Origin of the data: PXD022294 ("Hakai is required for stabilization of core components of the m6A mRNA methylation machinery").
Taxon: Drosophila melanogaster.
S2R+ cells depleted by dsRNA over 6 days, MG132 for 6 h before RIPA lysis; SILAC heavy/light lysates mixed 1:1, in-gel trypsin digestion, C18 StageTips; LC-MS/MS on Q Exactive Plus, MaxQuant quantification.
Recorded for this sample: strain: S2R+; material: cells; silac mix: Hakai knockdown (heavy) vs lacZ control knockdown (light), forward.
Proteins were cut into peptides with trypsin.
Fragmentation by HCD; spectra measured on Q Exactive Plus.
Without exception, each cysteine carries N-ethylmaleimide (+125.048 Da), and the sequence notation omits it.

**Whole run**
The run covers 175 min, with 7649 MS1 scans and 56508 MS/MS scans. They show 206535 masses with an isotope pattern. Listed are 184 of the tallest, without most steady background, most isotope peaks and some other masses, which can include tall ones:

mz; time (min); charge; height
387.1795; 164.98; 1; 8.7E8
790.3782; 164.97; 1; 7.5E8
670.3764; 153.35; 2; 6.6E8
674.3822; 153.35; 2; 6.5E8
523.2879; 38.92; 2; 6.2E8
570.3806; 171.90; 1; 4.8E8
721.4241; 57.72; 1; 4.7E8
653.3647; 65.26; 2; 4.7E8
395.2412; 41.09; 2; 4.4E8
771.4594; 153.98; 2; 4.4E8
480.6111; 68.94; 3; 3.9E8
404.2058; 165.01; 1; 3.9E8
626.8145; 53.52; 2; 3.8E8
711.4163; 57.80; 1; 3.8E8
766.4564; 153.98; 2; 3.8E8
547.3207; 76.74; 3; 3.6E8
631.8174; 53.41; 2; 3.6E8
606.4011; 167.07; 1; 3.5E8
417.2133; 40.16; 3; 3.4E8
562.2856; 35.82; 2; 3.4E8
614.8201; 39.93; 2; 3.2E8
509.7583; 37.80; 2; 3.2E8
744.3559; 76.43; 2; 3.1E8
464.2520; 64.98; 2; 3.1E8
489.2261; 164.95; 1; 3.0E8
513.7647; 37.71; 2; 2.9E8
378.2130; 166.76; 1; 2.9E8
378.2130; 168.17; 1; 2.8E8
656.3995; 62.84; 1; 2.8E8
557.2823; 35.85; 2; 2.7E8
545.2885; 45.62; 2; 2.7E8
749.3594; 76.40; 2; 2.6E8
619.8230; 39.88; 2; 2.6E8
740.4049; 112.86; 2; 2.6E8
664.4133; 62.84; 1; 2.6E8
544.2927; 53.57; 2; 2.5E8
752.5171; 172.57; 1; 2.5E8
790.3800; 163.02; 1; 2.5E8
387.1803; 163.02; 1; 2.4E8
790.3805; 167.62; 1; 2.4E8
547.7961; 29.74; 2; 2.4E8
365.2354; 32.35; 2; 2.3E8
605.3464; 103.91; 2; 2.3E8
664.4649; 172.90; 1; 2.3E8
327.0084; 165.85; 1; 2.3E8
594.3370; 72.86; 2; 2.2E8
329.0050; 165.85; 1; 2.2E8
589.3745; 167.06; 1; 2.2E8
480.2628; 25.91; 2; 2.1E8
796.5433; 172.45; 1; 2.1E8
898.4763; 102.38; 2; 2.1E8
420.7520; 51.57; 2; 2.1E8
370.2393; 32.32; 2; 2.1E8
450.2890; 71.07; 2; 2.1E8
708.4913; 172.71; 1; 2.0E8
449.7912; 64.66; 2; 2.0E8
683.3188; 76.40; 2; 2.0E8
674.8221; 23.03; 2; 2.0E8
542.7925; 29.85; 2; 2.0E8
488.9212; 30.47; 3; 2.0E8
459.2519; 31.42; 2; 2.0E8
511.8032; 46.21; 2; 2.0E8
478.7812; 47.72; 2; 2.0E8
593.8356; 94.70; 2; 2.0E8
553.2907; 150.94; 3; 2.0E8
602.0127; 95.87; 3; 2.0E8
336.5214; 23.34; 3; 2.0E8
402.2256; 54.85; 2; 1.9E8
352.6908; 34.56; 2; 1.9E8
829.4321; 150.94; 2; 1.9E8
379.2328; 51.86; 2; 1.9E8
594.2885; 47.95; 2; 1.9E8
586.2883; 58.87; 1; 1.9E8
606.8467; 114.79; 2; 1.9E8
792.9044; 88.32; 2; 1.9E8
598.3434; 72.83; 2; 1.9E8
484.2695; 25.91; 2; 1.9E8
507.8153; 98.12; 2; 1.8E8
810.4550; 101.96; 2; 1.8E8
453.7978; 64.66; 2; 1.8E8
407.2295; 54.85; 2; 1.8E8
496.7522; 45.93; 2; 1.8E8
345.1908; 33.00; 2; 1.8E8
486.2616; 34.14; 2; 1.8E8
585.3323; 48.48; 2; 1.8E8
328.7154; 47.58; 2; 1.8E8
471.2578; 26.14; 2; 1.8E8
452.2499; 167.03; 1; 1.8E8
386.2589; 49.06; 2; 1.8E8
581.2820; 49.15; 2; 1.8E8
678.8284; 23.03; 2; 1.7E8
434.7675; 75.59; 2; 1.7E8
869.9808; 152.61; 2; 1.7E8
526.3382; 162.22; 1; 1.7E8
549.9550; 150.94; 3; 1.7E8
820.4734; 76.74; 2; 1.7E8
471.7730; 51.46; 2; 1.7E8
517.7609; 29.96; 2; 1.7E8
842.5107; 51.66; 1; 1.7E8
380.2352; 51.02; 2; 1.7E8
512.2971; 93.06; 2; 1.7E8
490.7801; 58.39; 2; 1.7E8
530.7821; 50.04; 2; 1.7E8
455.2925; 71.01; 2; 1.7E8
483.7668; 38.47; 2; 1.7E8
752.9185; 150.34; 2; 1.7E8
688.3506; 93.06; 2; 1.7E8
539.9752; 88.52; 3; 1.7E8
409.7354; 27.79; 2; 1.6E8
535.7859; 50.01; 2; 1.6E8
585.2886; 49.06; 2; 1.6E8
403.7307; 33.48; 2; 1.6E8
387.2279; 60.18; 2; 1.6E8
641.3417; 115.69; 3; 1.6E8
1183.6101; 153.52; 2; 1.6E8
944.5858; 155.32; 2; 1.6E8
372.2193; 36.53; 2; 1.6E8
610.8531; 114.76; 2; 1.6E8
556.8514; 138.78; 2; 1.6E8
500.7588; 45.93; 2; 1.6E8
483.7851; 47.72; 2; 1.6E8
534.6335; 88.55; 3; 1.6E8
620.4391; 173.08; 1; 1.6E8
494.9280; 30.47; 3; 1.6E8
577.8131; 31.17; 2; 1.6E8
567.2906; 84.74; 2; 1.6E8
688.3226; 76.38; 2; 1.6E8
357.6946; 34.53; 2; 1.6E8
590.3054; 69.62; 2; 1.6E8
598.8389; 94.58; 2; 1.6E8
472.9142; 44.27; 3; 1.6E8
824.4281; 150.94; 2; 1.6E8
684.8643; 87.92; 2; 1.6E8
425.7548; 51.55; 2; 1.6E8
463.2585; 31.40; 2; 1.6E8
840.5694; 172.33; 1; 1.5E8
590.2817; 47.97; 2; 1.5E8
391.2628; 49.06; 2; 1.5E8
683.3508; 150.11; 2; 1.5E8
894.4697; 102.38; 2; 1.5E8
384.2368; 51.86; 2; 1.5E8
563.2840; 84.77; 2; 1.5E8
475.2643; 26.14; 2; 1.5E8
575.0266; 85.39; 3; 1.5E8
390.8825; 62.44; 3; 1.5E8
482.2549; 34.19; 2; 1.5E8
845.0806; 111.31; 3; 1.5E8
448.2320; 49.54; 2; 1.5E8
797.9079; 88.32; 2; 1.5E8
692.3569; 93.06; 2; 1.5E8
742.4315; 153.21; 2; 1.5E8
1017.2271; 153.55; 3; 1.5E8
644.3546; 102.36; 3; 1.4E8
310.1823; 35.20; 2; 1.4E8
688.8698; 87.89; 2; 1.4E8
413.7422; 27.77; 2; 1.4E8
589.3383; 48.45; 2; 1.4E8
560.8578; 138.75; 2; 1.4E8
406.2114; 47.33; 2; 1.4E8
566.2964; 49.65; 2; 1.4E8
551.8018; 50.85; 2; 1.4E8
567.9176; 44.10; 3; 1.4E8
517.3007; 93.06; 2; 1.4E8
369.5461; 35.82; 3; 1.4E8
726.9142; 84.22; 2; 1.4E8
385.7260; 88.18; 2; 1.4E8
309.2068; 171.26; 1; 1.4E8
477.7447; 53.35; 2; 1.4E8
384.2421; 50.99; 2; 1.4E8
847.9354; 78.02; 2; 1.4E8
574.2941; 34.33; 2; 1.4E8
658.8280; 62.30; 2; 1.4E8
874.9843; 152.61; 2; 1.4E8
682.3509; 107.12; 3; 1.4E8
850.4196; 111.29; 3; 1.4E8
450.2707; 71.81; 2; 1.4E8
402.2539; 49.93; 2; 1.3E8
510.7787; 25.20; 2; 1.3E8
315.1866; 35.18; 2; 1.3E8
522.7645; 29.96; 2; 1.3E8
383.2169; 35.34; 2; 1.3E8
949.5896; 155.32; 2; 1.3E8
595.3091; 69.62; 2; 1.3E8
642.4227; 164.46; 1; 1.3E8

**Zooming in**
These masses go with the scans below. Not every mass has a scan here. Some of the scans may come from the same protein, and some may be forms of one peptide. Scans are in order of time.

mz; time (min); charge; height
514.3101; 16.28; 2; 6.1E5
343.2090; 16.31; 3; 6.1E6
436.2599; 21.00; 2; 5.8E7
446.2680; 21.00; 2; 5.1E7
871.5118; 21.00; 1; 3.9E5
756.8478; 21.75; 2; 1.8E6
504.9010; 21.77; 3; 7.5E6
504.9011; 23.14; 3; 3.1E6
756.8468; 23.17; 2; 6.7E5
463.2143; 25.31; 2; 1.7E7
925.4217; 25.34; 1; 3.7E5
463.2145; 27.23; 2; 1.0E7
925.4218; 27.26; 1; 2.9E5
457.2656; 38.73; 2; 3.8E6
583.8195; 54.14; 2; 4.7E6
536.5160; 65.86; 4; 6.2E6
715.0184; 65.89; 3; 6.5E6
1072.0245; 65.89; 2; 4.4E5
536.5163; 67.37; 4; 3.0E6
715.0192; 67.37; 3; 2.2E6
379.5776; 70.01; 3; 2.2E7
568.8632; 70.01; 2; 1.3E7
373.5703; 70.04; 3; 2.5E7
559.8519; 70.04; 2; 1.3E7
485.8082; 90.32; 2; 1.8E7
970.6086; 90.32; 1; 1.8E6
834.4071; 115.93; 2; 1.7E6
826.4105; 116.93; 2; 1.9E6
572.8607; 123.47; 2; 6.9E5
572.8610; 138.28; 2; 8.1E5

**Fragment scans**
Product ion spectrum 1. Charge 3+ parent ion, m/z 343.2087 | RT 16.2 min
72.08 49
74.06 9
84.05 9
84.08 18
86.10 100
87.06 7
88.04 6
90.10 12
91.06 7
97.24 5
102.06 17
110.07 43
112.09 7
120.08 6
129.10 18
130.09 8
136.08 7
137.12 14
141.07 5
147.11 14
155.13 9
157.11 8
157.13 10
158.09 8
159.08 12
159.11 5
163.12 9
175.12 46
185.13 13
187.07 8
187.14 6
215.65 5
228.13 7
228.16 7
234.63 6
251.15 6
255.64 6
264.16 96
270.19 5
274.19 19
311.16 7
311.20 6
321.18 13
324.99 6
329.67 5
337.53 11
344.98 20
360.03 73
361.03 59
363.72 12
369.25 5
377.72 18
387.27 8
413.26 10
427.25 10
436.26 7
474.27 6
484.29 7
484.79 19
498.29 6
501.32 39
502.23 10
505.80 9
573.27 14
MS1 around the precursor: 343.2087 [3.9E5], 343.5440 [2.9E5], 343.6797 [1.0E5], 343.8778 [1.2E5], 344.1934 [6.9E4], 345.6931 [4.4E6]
Potential peptides: {"RRVDNLVR": "99%"}
Ions assigned:
immonium V	72.08
immonium L/I	86.10
immonium N	87.06
immonium D	88.04
immonium R-17	112.09
b2^2	157.11
y1-17	158.09
y1	175.12
int. NL	228.13
b4-17^2	255.64
b4^2	264.16
y2	274.19
b5^2	321.18
precursor-17^3	337.53
b6^2	377.72
y3	387.27
b7^2	427.25
y7^2	436.26
y4-17	484.29
y4	501.32

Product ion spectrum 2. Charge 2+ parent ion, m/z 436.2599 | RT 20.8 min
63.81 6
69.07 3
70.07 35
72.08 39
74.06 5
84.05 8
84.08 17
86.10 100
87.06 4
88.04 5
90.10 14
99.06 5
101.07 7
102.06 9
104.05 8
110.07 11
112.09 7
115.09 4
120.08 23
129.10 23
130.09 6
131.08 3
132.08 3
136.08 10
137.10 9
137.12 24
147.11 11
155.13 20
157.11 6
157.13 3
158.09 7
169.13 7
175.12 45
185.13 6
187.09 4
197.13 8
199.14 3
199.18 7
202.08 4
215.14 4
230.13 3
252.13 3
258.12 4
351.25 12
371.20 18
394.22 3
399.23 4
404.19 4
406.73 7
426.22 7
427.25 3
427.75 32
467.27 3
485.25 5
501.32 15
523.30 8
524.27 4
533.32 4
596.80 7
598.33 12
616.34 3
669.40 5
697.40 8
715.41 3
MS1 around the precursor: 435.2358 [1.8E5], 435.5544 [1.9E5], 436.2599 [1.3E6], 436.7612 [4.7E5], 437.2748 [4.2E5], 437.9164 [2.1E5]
Potential peptides: {"RVDNLVR": "99%"}
Ions assigned:
immonium V	72.08
immonium L/I	86.10
immonium N	87.06
immonium D	88.04
immonium R-17	112.09
y1-18	157.11
y1-17	158.09
y1	175.12
b3	371.20
precursor-18^2	427.25
precursor-17^2	427.75
b4	485.25
y4	501.32
b5	598.33
y5	616.34
a6	669.40
b6	697.40
y6	715.41

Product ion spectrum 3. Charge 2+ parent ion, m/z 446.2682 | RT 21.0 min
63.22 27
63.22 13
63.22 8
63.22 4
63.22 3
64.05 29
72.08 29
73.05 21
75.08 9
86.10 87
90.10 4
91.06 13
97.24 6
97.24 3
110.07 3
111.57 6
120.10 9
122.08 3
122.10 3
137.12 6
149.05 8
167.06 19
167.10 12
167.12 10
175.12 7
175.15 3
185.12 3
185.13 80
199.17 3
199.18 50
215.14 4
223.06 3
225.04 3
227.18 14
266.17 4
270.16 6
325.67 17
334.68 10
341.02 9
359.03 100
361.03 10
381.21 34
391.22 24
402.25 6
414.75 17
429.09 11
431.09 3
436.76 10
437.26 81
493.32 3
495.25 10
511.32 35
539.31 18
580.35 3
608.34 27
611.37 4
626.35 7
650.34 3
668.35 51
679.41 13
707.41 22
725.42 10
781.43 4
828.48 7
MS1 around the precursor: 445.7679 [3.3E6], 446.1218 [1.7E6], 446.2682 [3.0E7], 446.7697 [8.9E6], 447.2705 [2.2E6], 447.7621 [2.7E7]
Potential peptides: {"R[Label:13C(6)15N(4)]VDNLVR[Label:13C(6)15N(4)]": "99%"}
Ions assigned:
immonium V	72.08
immonium L/I	86.10
y1-18	167.12
y1	185.13
b3	381.21
b4	495.25
y4	511.32
a5	580.35
b5	608.34
y5	626.35
a6	679.41
b6	707.41
y6	725.42

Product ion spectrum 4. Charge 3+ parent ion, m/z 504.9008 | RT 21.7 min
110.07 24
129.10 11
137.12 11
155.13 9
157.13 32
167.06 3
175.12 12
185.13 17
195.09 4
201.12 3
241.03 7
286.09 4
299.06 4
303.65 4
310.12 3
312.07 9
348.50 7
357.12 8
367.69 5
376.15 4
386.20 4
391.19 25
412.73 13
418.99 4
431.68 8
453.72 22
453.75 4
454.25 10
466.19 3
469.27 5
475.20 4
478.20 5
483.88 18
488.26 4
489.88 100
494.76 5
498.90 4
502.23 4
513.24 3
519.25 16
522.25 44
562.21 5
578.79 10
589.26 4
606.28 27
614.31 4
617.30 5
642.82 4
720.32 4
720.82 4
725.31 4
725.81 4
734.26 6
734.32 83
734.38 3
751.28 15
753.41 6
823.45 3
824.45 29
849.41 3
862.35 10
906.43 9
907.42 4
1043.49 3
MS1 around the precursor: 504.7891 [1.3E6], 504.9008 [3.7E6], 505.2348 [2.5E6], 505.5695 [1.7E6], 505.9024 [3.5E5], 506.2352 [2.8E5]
Potential peptides: {"CGAIHGDKSQSER": "99%"}
Ions assigned:
immonium H	110.07
y1	175.12
b2	286.09
y5^2	303.65
int. HGD	310.12
b3	357.12
y6^2	367.69
y10^3	386.20
y3	391.19
y8^2	453.72
precursor-18^3	498.90
y4-17	502.23
y9-18^2	513.24
y4	519.25
y9^2	522.25
y10^2	578.79
b5-18	589.26
y5	606.28
y11^2	614.31
y12^2	642.82
y6	734.38
y7	849.41
y8	906.43
b8	907.42
y9	1043.49

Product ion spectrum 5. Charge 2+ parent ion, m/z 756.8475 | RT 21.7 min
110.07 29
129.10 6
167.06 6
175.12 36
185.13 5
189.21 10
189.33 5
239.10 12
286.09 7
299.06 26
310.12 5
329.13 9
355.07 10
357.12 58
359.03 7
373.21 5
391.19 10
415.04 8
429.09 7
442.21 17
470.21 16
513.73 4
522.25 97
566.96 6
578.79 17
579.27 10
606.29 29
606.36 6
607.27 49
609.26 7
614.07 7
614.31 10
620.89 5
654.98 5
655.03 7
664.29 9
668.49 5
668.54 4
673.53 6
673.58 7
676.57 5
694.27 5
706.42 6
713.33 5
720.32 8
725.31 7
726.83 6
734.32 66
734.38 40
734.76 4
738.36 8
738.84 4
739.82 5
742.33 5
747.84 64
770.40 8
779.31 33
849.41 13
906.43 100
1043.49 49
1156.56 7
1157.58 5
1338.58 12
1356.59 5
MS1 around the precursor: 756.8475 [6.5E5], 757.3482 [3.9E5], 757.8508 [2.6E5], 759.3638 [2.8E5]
Same neutral mass as scan 4, at another charge and at about the same time. Shared peaks include scan 4's y5, y6, y7, y8, y9, y9^2, y10^2 and y11^2.
Potential peptides: {"CGAIHGDKSQSER": "99%"}
Ions assigned:
immonium H	110.07
y1	175.12
int. AI	185.13
b2	286.09
int. HGD	310.12
a3	329.13
b3	357.12
y3	391.19
a4	442.21
b4	470.21
y9-17^2	513.73
y9^2	522.25
y10^2	578.79
a5	579.27
y5	606.29
b5	607.27
y11^2	614.31
b6	664.29
y6	734.38
precursor-18^2	747.84
b7	779.31
y7	849.41
y8	906.43
y9	1043.49
y10	1156.56
b12	1338.58

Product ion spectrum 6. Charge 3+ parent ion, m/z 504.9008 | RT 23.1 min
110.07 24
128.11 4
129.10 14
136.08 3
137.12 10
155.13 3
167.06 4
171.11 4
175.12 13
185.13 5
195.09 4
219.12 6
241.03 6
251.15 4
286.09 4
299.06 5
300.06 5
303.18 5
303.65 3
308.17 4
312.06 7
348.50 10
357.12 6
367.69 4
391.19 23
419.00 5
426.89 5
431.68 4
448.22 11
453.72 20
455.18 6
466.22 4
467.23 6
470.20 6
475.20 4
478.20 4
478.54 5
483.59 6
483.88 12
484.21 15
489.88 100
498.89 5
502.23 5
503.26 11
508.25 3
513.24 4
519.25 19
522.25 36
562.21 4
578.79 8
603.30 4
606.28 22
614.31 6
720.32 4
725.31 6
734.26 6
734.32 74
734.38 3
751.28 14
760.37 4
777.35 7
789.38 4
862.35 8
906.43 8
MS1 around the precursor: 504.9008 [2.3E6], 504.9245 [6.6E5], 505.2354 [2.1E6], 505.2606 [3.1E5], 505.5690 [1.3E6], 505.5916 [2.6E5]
The same precursor as scan 4. Recurring here: scan 4's y5^2, y6, y6^2, y8, y8^2, y9^2, y10^2 and y11^2.
Potential peptides: {"CGAIHGDKSQSER": "99%"}
Ions assigned:
immonium H	110.07
y1	175.12
b2	286.09
y5^2	303.65
int. IHG	308.17
b3	357.12
y6^2	367.69
y3	391.19
y8^2	453.72
precursor-18^3	498.89
y4-17	502.23
y9-18^2	513.24
y4	519.25
y9^2	522.25
y10^2	578.79
y5	606.28
y11^2	614.31
y6	734.38
y8	906.43

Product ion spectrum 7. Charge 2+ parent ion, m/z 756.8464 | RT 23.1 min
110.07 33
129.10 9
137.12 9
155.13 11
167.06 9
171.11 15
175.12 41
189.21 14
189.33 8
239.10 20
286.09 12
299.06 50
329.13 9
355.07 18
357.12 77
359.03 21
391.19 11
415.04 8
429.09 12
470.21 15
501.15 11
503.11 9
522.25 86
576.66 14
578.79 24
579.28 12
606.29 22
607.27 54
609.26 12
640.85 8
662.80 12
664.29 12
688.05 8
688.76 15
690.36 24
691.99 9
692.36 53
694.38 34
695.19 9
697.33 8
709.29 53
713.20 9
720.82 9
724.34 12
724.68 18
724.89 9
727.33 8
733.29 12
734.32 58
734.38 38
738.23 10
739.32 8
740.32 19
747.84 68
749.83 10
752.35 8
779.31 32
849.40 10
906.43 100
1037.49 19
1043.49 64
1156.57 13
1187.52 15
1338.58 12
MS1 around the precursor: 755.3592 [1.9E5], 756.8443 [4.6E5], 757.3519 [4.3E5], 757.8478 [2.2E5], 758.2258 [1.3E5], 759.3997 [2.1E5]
The same precursor as scan 5. Recurring here: that scan's y5, y6, y7, y8, y9, y9^2, y10 and y10^2.
Potential peptides: {"CGAIHGDKSQSER": "99%"}
Ions assigned:
immonium H	110.07
y1	175.12
b2	286.09
a3	329.13
b3	357.12
y3	391.19
b4	470.21
y9^2	522.25
y10^2	578.79
a5	579.28
y5	606.29
b5	607.27
b6	664.29
y6	734.38
precursor-18^2	747.84
b7	779.31
y7	849.40
y8	906.43
y9	1043.49
y10	1156.57
b12	1338.58

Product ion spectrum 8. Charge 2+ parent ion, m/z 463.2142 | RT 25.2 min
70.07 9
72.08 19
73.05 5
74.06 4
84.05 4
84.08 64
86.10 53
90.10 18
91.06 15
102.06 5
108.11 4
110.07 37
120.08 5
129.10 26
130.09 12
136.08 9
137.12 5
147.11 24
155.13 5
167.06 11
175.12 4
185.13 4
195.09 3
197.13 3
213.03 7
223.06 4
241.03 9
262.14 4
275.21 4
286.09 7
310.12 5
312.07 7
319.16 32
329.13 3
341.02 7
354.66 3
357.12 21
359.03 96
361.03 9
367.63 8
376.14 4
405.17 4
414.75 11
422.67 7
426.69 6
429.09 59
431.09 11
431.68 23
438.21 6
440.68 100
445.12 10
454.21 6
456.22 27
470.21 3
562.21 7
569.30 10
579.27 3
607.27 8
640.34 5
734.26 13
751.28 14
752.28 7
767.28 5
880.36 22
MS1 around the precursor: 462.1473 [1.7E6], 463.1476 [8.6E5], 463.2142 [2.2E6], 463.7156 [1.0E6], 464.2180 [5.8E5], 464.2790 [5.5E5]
Against scan 7, this peptide measures about 587.26 Da lighter. The peaks in common include scan 7's b2, b3, b4 and b5. Moved by the same mass: that scan's y6 to 147.11 (y1 here), y7 to 262.14 (y2 here), y8 to 319.16 (y3 here), y9 to 456.22 (y4 here), y10 to 569.30 (y5 here).
Potential peptides: {"CGAIHGDK": "99%"}
Ions assigned:
immonium K-17	84.08
immonium L/I	86.10
immonium H	110.07
y1-18	129.10
y1-17	130.09
y1	147.11
y2	262.14
b2	286.09
int. HGD	310.12
y3	319.16
a3	329.13
b3	357.12
y4-18	438.21
precursor-18^2	454.21
y4	456.22
b4	470.21
y5	569.30
a5	579.27
b5	607.27
y6	640.34

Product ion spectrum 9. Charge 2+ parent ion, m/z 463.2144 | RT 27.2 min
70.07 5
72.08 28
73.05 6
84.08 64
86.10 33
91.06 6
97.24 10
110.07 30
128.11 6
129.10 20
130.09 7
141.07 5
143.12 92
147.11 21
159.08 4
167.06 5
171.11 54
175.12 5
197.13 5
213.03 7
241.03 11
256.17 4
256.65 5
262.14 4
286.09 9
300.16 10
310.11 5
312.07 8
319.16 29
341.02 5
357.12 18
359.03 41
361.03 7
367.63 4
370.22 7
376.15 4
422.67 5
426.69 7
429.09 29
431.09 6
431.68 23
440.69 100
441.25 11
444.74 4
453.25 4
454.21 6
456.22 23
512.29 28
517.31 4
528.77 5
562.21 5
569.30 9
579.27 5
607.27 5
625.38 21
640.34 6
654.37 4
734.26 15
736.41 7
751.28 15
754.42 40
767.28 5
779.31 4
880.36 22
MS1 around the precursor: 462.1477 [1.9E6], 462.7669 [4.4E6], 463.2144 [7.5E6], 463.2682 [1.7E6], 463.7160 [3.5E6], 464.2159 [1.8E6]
The same precursor as scan 8, but 2 min later. Shared peaks include scan 8's b3, b5, y1, y2, y3, y4, y5 and y6.
Potential peptides: {"CGAIHGDK": "99%"}
Ions assigned:
immonium K-17	84.08
immonium L/I	86.10
immonium H	110.07
y1-18	129.10
y1-17	130.09
y1	147.11
y2	262.14
b2	286.09
int. HGD	310.11
y3	319.16
b3	357.12
precursor-18^2	454.21
y4	456.22
y5	569.30
a5	579.27
b5	607.27
y6	640.34
b7	779.31

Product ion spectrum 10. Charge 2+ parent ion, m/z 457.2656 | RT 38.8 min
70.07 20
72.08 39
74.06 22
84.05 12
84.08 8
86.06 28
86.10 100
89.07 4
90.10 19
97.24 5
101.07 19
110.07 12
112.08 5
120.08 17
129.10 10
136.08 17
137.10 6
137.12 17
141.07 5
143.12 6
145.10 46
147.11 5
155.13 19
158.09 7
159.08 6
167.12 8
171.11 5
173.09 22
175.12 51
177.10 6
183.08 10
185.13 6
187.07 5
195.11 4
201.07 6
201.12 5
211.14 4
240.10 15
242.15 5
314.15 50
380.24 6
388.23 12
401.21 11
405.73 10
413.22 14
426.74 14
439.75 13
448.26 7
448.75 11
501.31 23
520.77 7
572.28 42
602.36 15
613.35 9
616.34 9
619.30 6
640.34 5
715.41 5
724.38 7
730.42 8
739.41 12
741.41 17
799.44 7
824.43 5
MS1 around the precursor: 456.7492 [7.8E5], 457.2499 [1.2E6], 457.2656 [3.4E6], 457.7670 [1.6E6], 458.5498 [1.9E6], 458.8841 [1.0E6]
Against scan 2, this peptide measures about 42.01 Da heavier. Recurring here: scan 2's y1, y4, y5 and y6. Shifted by that mass: that scan's b3 to 413.22, b5 to 640.34, b6 to 739.41.
Potential peptides: {"[Acetyl]-RVDNLVR": "75%"}
Ions assigned:
immonium V	72.08
immonium L/I	86.10
y1-17	158.09
y1	175.12
b3	413.22
precursor-18^2	448.26
precursor-17^2	448.75
y4	501.31
y5	616.34
b5	640.34
y6	715.41
b6	739.41

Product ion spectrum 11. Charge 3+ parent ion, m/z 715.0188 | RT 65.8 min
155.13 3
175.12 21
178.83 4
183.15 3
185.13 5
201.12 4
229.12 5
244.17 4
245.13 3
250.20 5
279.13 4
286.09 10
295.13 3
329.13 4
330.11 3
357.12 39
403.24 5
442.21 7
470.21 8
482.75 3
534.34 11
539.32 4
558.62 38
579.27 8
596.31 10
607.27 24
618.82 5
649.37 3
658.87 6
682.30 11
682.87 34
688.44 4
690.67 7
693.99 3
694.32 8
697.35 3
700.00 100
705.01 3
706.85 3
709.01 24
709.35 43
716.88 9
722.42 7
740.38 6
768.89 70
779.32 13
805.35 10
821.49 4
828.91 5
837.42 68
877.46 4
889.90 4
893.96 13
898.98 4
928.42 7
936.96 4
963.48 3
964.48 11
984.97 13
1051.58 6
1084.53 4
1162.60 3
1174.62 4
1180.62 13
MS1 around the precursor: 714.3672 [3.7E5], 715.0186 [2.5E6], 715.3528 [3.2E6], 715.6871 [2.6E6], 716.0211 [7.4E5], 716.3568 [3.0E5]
Against scan 4, this peptide measures about 630.35 Da heavier. The peaks in common include scan 4's b2, b3 and y1. Moved by the same mass, divided by the ion's charge: scan 4's y5^2 to 618.82 (y10^2 here), y6^2 to 682.87 (y11^2 here), y8^2 to 768.89 (y13^2 here), y9^2 to 837.42 (y14^2 here), y10^2 to 893.96 (y15^2 here).
Potential peptides: {"CGAIHGDKSQSERDFVLR": "99%"}
Ions assigned:
y1	175.12
int. AI	185.13
b2	286.09
b5-18^2	295.13
a3	329.13
b3	357.12
y6^2	403.24
a4	442.21
b4	470.21
y4	534.34
a5	579.27
y15^3	596.31
b5	607.27
y10^2	618.82
y5	649.37
y11^2	682.87
precursor-18^3	709.01
precursor-17^3	709.35
y12^2	740.38
y13^2	768.89
b7	779.32
b14^2	805.35
y14-17^2	828.91
y14^2	837.42
y15^2	893.96
b16^2	928.42
b17^2	984.97

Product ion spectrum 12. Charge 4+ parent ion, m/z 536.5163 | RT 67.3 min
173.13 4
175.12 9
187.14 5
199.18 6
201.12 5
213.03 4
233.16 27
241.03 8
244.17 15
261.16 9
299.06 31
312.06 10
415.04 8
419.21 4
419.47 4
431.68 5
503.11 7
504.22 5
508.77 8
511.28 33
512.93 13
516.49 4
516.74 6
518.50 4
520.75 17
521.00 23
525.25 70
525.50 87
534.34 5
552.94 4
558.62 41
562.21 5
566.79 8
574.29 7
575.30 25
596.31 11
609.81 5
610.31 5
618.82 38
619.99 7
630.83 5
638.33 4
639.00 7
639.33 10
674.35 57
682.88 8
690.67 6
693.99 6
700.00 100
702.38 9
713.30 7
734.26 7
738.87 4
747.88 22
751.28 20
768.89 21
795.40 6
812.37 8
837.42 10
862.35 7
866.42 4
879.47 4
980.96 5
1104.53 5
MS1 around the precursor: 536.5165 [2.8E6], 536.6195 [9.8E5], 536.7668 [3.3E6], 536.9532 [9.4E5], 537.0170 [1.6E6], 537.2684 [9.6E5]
Same neutral mass as scan 11, in a different charge state, but 2 min later. Shared peaks include that scan's y1, y4, y10^2, y13^2, y14^2 and y15^3.
Potential peptides: {"CGAIHGDKSQSERDFVLR": "99%"}
Ions assigned:
y1	175.12
y8^2	511.28
y13^3	512.93
y4	534.34
y14^3	558.62
y9-17^2	566.79
y9^2	575.30
y15^3	596.31
y10-18^2	609.81
y10-17^2	610.31
y10^2	618.82
y16^3	619.99
y17^3	639.00
y17^3 13C	639.33
y13^2	768.89
y14^2	837.42

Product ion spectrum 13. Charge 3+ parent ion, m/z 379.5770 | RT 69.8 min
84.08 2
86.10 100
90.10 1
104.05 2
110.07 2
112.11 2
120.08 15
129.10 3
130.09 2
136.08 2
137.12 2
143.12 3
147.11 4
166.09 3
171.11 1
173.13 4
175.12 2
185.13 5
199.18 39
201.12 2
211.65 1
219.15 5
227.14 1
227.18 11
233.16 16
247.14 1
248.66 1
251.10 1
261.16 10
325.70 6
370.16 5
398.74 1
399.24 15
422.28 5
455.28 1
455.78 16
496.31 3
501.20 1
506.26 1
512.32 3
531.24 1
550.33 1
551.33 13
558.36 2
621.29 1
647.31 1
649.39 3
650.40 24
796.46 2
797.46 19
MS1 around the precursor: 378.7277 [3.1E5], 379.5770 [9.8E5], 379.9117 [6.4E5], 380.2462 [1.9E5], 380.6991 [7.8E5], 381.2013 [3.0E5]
Potential peptides: {"IIIFVETK[Label:13C(6)15N(2)]R[Label:13C(6)15N(4)]": "99%"}
Ions assigned:
immonium L/I	86.10
immonium F	120.08
y1	185.13
a2	199.18
y3^2	211.65
int. FV-28	219.15
b2	227.18
int. IF-28	233.16
int. FV	247.14
int. IF	261.16
y5^2	325.70
y6^2	399.24
y3	422.28
y7^2	455.78
y8^2	512.32
y4	551.33
y5	650.40
y6	797.46

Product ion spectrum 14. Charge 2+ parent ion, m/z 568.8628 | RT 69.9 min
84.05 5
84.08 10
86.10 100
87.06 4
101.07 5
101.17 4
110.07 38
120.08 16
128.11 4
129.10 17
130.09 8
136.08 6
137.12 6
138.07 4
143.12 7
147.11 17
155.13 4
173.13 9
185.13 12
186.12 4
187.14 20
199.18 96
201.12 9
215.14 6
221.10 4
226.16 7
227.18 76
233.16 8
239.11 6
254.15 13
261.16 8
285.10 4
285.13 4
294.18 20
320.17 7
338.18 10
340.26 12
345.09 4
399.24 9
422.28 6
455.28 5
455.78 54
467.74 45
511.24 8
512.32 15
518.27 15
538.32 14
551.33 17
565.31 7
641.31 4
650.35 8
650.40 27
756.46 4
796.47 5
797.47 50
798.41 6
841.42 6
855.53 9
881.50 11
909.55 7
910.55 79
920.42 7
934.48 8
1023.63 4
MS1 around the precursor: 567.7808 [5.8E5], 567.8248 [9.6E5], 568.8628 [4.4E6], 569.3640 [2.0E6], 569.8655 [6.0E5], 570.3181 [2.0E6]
Same neutral mass as scan 13, in a different charge state and at about the same time. Shared peaks include that scan's y1, y3, y4, y5, y6, y6^2, y7^2 and y8^2.
Potential peptides: {"IIIFVETK[Label:13C(6)15N(2)]R[Label:13C(6)15N(4)]": "99%"}
Ions assigned:
immonium E-18	84.05
immonium L/I	86.10
immonium F	120.08
y1	185.13
a2	199.18
b2	227.18
int. IF-28	233.16
int. IF	261.16
b3	340.26
y6^2	399.24
y3	422.28
y7^2	455.78
y8^2	512.32
y4	551.33
y5	650.40
y6	797.47
y7	910.55
y8	1023.63

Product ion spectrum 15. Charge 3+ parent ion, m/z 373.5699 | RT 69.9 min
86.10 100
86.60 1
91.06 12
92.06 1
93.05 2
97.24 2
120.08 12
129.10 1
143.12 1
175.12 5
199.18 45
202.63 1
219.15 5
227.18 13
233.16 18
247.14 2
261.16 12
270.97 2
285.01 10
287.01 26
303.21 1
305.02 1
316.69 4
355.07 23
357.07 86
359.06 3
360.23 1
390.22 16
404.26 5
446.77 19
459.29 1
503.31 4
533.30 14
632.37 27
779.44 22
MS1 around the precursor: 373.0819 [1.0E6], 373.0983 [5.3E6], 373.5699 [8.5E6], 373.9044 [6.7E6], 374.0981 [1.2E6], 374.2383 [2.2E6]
Relative to scan 13, the neutral mass is about 18.02 Da lighter. Shared peaks include that scan's b2. Moved by the same mass, divided by the ion's charge: scan 13's y3 to 404.26, y3^2 to 202.63, y4 to 533.30, y5 to 632.37, y5^2 to 316.69.
Potential peptides: {"IIIFVETKR": "99%"}
Ions assigned:
immonium L/I	86.10
immonium F	120.08
y1	175.12
a2	199.18
y3^2	202.63
int. FV-28	219.15
b2	227.18
int. IF-28	233.16
int. FV	247.14
int. IF	261.16
y2	303.21
y5^2	316.69
int. IFV	360.23
y6^2	390.22
y3	404.26
y7^2	446.77
y8^2	503.31
y4	533.30
y5	632.37
y6	779.44

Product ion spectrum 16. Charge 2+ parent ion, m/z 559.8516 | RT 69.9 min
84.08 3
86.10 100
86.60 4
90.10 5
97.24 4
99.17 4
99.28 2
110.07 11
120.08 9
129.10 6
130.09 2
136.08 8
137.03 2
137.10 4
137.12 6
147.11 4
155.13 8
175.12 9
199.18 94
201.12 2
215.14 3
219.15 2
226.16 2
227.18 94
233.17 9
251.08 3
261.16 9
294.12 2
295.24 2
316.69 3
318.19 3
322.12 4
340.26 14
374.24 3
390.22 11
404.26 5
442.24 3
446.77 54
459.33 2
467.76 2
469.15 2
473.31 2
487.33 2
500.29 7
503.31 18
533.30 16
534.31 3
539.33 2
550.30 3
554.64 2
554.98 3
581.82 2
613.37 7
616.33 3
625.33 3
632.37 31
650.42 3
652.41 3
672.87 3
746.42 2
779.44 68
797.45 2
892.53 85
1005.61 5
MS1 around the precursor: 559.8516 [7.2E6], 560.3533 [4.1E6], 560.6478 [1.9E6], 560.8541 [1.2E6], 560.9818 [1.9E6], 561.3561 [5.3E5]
Same neutral mass as scan 15, in a different charge state and at about the same time. The peaks in common include that scan's y3, y4, y5, y5^2, y6, y6^2, y7^2 and y8^2.
Potential peptides: {"IIIFVETKR": "99%"}
Ions assigned:
immonium K-17	84.08
immonium L/I	86.10
immonium F	120.08
y1	175.12
a2	199.18
b2	227.18
int. IF-28	233.17
int. IF	261.16
y5^2	316.69
b3	340.26
int. IIF	374.24
y6^2	390.22
y3	404.26
y7^2	446.77
a4	459.33
int. IIFV	473.31
b4	487.33
y8^2	503.31
y4	533.30
y5	632.37
y6	779.44
y7	892.53
y8	1005.61

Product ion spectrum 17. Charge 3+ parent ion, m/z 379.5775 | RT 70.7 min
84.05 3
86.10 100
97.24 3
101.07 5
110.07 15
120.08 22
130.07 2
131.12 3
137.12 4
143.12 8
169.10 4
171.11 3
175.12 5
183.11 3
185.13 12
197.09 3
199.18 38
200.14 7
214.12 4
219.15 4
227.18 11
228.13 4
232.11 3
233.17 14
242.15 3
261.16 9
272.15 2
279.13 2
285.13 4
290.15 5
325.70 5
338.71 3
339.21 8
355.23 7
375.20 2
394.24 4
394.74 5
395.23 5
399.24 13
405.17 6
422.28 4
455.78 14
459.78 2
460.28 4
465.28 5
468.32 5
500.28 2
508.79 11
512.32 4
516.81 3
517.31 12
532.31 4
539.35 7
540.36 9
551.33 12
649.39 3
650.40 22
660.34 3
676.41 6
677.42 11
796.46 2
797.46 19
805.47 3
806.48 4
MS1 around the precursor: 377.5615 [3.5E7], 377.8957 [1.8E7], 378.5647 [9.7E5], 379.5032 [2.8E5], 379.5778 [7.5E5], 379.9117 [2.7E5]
The same neutral mass as scan 14, in a different charge state. The peaks in common include that scan's y1, y3, y4, y5, y6, y6^2, y7^2 and y8^2.
Potential peptides: {"IIIFVETK[Label:13C(6)15N(2)]R[Label:13C(6)15N(4)]": "99%"}
Ions assigned:
immonium E-18	84.05
immonium L/I	86.10
immonium F	120.08
y1	185.13
a2	199.18
b2	227.18
int. IF-28	233.17
int. IF	261.16
y5^2	325.70
y6^2	399.24
y3	422.28
y7^2	455.78
y8^2	512.32
y4	551.33
y5	650.40
y6	797.46

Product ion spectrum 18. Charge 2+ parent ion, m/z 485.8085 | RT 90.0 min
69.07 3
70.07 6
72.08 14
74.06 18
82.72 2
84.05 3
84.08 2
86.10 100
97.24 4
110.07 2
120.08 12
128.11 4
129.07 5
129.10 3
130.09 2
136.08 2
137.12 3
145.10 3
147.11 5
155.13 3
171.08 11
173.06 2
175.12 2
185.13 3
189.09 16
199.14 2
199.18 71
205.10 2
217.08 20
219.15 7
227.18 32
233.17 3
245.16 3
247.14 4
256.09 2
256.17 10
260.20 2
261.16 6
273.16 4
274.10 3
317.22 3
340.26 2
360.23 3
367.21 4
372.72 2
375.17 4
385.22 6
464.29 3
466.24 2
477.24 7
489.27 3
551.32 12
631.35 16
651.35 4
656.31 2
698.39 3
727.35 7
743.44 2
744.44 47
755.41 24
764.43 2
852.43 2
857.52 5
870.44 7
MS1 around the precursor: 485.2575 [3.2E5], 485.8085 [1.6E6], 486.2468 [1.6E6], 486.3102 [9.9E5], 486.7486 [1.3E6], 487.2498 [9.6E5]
Relative to scan 15, the neutral mass is about 148.09 Da lighter. Shared peaks include that scan's b2. Shifted by that mass, divided by the ion's charge: scan 15's y2 to 155.13 (y1 here), y3 to 256.17 (y2 here), y4 to 385.22 (y3 here), y6 to 631.35 (y5 here), y7^2 to 372.72 (y6^2 here).
Potential peptides: {"IIIFVETK[Label:13C(6)15N(2)]": "99%"}
Ions assigned:
immonium V	72.08
immonium T	74.06
immonium E-18	84.05
immonium L/I	86.10
immonium F	120.08
y1-18	137.12
y1	155.13
a2	199.18
int. FV-28	219.15
b2	227.18
int. IF-28	233.17
int. FV	247.14
y2	256.17
int. IF	261.16
b3	340.26
int. IFV	360.23
y3-18	367.21
y6^2	372.72
y3	385.22
int. IFVE	489.27
y5	631.35
y6	744.44
y7	857.52

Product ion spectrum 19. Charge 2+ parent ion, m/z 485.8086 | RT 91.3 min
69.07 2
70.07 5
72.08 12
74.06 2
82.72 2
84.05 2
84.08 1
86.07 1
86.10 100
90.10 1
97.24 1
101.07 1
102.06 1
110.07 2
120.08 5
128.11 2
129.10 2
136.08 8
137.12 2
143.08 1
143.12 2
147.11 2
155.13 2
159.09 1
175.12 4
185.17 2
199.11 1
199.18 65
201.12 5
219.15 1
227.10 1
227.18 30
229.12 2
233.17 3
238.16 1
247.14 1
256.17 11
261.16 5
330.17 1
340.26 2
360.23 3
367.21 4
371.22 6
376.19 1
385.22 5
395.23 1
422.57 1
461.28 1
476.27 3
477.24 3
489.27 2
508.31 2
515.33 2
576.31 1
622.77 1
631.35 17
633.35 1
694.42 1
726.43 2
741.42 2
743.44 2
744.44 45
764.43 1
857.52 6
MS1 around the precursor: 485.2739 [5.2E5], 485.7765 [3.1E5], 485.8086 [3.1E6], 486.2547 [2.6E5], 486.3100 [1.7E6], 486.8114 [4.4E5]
The same precursor as scan 18. The peaks in common include that scan's b2, b3, y1, y2, y3, y5, y6 and y7.
Potential peptides: {"IIIFVETK[Label:13C(6)15N(2)]": "99%"}
Ions assigned:
immonium V	72.08
immonium T	74.06
immonium E-18	84.05
immonium L/I	86.10
immonium E	102.06
immonium F	120.08
y1-18	137.12
y1	155.13
a2	199.18
int. VE-28	201.12
int. FV-28	219.15
b2	227.18
int. VE	229.12
int. IF-28	233.17
y2-18	238.16
int. FV	247.14
y2	256.17
int. IF	261.16
int. VET	330.17
b3	340.26
int. IFV	360.23
y3-18	367.21
int. FVE	376.19
y3	385.22
int. IFVE	489.27
y5	631.35
y6-18	726.43
y6	744.44
y7	857.52

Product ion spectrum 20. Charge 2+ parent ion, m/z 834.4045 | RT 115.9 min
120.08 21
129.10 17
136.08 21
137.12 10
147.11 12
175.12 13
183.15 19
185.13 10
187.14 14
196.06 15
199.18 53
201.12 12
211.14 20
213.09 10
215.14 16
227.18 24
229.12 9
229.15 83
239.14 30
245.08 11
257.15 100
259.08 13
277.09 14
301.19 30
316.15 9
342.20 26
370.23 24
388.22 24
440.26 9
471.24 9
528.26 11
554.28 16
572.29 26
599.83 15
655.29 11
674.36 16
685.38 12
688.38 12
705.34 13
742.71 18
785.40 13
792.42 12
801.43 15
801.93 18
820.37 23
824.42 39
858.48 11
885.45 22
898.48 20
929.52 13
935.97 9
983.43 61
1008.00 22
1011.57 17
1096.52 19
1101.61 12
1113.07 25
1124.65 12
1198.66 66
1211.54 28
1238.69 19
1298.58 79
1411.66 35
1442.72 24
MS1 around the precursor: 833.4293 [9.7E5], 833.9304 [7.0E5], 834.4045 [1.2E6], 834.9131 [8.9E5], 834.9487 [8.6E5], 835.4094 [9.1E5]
Potential peptides: {"[Acetyl]-TLLSDIYDTSESPGK": "75%"}
Ions assigned:
y1-18	129.10
immonium Y	136.08
y1	147.11
int. LL-28	199.18
int. LS	201.12
int. LL	227.18
int. DI	229.12
a2	229.15
b2-18	239.14
b2	257.15
y3	301.19
int. LSD	316.15
b3	370.23
y4	388.22
b5-18	554.28
b5	572.29
b6	685.38
y7	705.34
y8	820.37
y9	983.43
y10	1096.52
y11	1211.54
y12	1298.58
y13	1411.66

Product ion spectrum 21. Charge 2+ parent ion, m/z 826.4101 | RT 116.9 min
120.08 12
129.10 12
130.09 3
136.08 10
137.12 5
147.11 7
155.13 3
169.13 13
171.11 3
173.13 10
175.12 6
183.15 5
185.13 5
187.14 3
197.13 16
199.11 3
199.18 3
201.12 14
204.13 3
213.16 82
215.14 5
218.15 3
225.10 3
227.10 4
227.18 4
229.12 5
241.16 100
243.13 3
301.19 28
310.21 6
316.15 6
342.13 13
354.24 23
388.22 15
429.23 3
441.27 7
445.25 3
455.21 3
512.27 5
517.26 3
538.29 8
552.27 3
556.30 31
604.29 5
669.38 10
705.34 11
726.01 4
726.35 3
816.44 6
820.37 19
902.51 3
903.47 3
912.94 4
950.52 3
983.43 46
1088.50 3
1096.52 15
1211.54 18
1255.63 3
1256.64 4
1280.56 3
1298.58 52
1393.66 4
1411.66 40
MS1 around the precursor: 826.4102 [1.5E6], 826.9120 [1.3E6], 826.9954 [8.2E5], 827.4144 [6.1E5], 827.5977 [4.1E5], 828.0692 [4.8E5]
Potential peptides: {"[Delta:H(2)C(2)]-TLLSDIYDTSESPGK": "75%"}
Ions assigned:
y1-18	129.10
y1-17	130.09
immonium Y	136.08
y1	147.11
int. LS-28	173.13
int. LL-28	199.18
int. LS	201.12
y2	204.13
a2	213.16
int. LL	227.18
int. DI	229.12
b2	241.16
y3	301.19
int. LSD	316.15
b3	354.24
y4	388.22
int. LLSD	429.23
b4	441.27
y5	517.26
b5-18	538.29
b5	556.30
y6	604.29
b6	669.38
y7	705.34
y8	820.37
y9	983.43
y10	1096.52
y11	1211.54
y12-18	1280.56
y12	1298.58
y13-18	1393.66
y13	1411.66

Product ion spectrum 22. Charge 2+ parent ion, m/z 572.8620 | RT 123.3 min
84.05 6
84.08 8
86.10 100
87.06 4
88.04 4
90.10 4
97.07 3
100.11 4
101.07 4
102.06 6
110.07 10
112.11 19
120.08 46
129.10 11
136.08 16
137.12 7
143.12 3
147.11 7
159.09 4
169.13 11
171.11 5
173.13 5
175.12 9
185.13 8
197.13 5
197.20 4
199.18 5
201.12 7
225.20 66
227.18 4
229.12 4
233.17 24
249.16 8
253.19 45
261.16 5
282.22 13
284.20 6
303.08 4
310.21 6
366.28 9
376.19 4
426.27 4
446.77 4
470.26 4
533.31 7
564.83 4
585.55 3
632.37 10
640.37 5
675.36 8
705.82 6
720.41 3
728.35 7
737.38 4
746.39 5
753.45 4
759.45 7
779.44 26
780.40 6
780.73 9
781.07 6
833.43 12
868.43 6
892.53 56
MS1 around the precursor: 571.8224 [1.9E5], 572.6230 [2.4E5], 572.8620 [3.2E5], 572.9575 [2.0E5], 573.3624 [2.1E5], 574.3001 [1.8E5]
Compared with scan 16, the neutral mass is about 26.02 Da heavier. The peaks in common include scan 16's y1, y4, y5, y6, y7 and y7^2. Shifted by that mass: scan 16's b2 to 253.19, b3 to 366.28.
Potential peptides: {"[Delta:H(2)C(2)]-IIIFVETKR": "75%"}
Ions assigned:
immonium E-18	84.05
immonium K-17	84.08
immonium L/I	86.10
immonium E	102.06
a1	112.11
immonium F	120.08
y1	175.12
int. II-28	199.18
int. VE-28	201.12
a2	225.20
int. II	227.18
int. VE	229.12
int. IF-28	233.17
b2	253.19
int. IF	261.16
b3	366.28
int. FVE	376.19
y7^2	446.77
y4	533.31
y5	632.37
y6	779.44
y7	892.53

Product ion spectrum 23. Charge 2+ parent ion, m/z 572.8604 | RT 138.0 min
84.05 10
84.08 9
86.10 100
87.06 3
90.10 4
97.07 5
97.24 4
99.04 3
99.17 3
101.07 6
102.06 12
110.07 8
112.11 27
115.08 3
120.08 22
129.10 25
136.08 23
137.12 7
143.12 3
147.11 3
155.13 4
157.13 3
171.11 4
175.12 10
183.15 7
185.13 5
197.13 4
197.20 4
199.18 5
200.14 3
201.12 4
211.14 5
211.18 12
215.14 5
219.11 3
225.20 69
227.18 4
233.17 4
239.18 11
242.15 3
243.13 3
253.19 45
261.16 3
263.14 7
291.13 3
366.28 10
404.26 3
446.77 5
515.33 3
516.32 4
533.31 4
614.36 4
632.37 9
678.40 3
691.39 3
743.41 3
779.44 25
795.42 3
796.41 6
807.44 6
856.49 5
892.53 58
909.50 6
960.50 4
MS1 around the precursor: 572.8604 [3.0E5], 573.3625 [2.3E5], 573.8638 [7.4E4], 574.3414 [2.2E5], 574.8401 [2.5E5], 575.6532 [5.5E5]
Potential peptides: {"[Delta:H(2)C(2)]-IIIFVETKR": "35%"}
Ions assigned:
immonium E-18	84.05
immonium K-17	84.08
immonium L/I	86.10
immonium E	102.06
a1	112.11
immonium F	120.08
y1	175.12
int. II-28	199.18
a2	225.20
int. II	227.18
int. IF-28	233.17
b2	253.19
int. IF	261.16
b3	366.28
y3	404.26
y7^2	446.77
y4	533.31
y5-18	614.36
y5	632.37
y6	779.44
y7	892.53

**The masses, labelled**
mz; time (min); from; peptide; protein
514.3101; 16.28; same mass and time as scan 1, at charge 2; RRVDNLVR; Rm62
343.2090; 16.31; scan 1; RRVDNLVR; Rm62
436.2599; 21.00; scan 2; RVDNLVR; Rm62
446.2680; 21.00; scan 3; R[Label:13C(6)15N(4)]VDNLVR[Label:13C(6)15N(4)]; Rm62
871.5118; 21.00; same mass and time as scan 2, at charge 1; RVDNLVR; Rm62
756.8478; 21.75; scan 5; CGAIHGDKSQSER; Rm62
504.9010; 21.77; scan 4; CGAIHGDKSQSER; Rm62
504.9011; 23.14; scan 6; CGAIHGDKSQSER; Rm62
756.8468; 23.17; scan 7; CGAIHGDKSQSER; Rm62
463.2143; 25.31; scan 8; CGAIHGDK; Rm62
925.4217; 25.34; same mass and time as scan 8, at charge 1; CGAIHGDK; Rm62
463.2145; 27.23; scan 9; CGAIHGDK; Rm62
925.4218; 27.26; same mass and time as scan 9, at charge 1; CGAIHGDK; Rm62
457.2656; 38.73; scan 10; [Acetyl]-RVDNLVR (uncertain); Rm62, if the peptide is right
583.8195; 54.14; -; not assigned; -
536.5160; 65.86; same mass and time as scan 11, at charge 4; CGAIHGDKSQSERDFVLR; Rm62
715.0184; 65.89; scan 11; CGAIHGDKSQSERDFVLR; Rm62
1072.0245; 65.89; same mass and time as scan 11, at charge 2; CGAIHGDKSQSERDFVLR; Rm62
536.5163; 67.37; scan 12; CGAIHGDKSQSERDFVLR; Rm62
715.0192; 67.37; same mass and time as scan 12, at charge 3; CGAIHGDKSQSERDFVLR; Rm62
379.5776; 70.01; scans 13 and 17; IIIFVETK[Label:13C(6)15N(2)]R[Label:13C(6)15N(4)]; Rm62
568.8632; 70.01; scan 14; IIIFVETK[Label:13C(6)15N(2)]R[Label:13C(6)15N(4)]; Rm62
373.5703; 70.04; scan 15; IIIFVETKR; Rm62
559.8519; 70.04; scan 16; IIIFVETKR; Rm62
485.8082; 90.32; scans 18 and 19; IIIFVETK[Label:13C(6)15N(2)]; Rm62
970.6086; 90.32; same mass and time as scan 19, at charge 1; IIIFVETK[Label:13C(6)15N(2)]; Rm62
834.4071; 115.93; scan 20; [Acetyl]-TLLSDIYDTSESPGK (uncertain); Rm62, if the peptide is right
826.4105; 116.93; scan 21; [Delta:H(2)C(2)]-TLLSDIYDTSESPGK (uncertain); Rm62, if the peptide is right
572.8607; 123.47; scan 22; [Delta:H(2)C(2)]-IIIFVETKR (uncertain); Rm62, if the peptide is right
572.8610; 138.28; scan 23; [Delta:H(2)C(2)]-IIIFVETKR (only a guess); Rm62, if the peptide is right

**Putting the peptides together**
- Scans 1, 2, 3, 4, 5, 6, 7, 8, 9, 11, 12, 13, 14, 15, 16, 17, 18 and 19: 7 peptides of ATP-dependent RNA helicase p62 (Rm62, P19109). These scans cover residues 533-548 and 557-574 of its 719 residues. Scans 10, 20, 21, 22 and 23 may belong here too.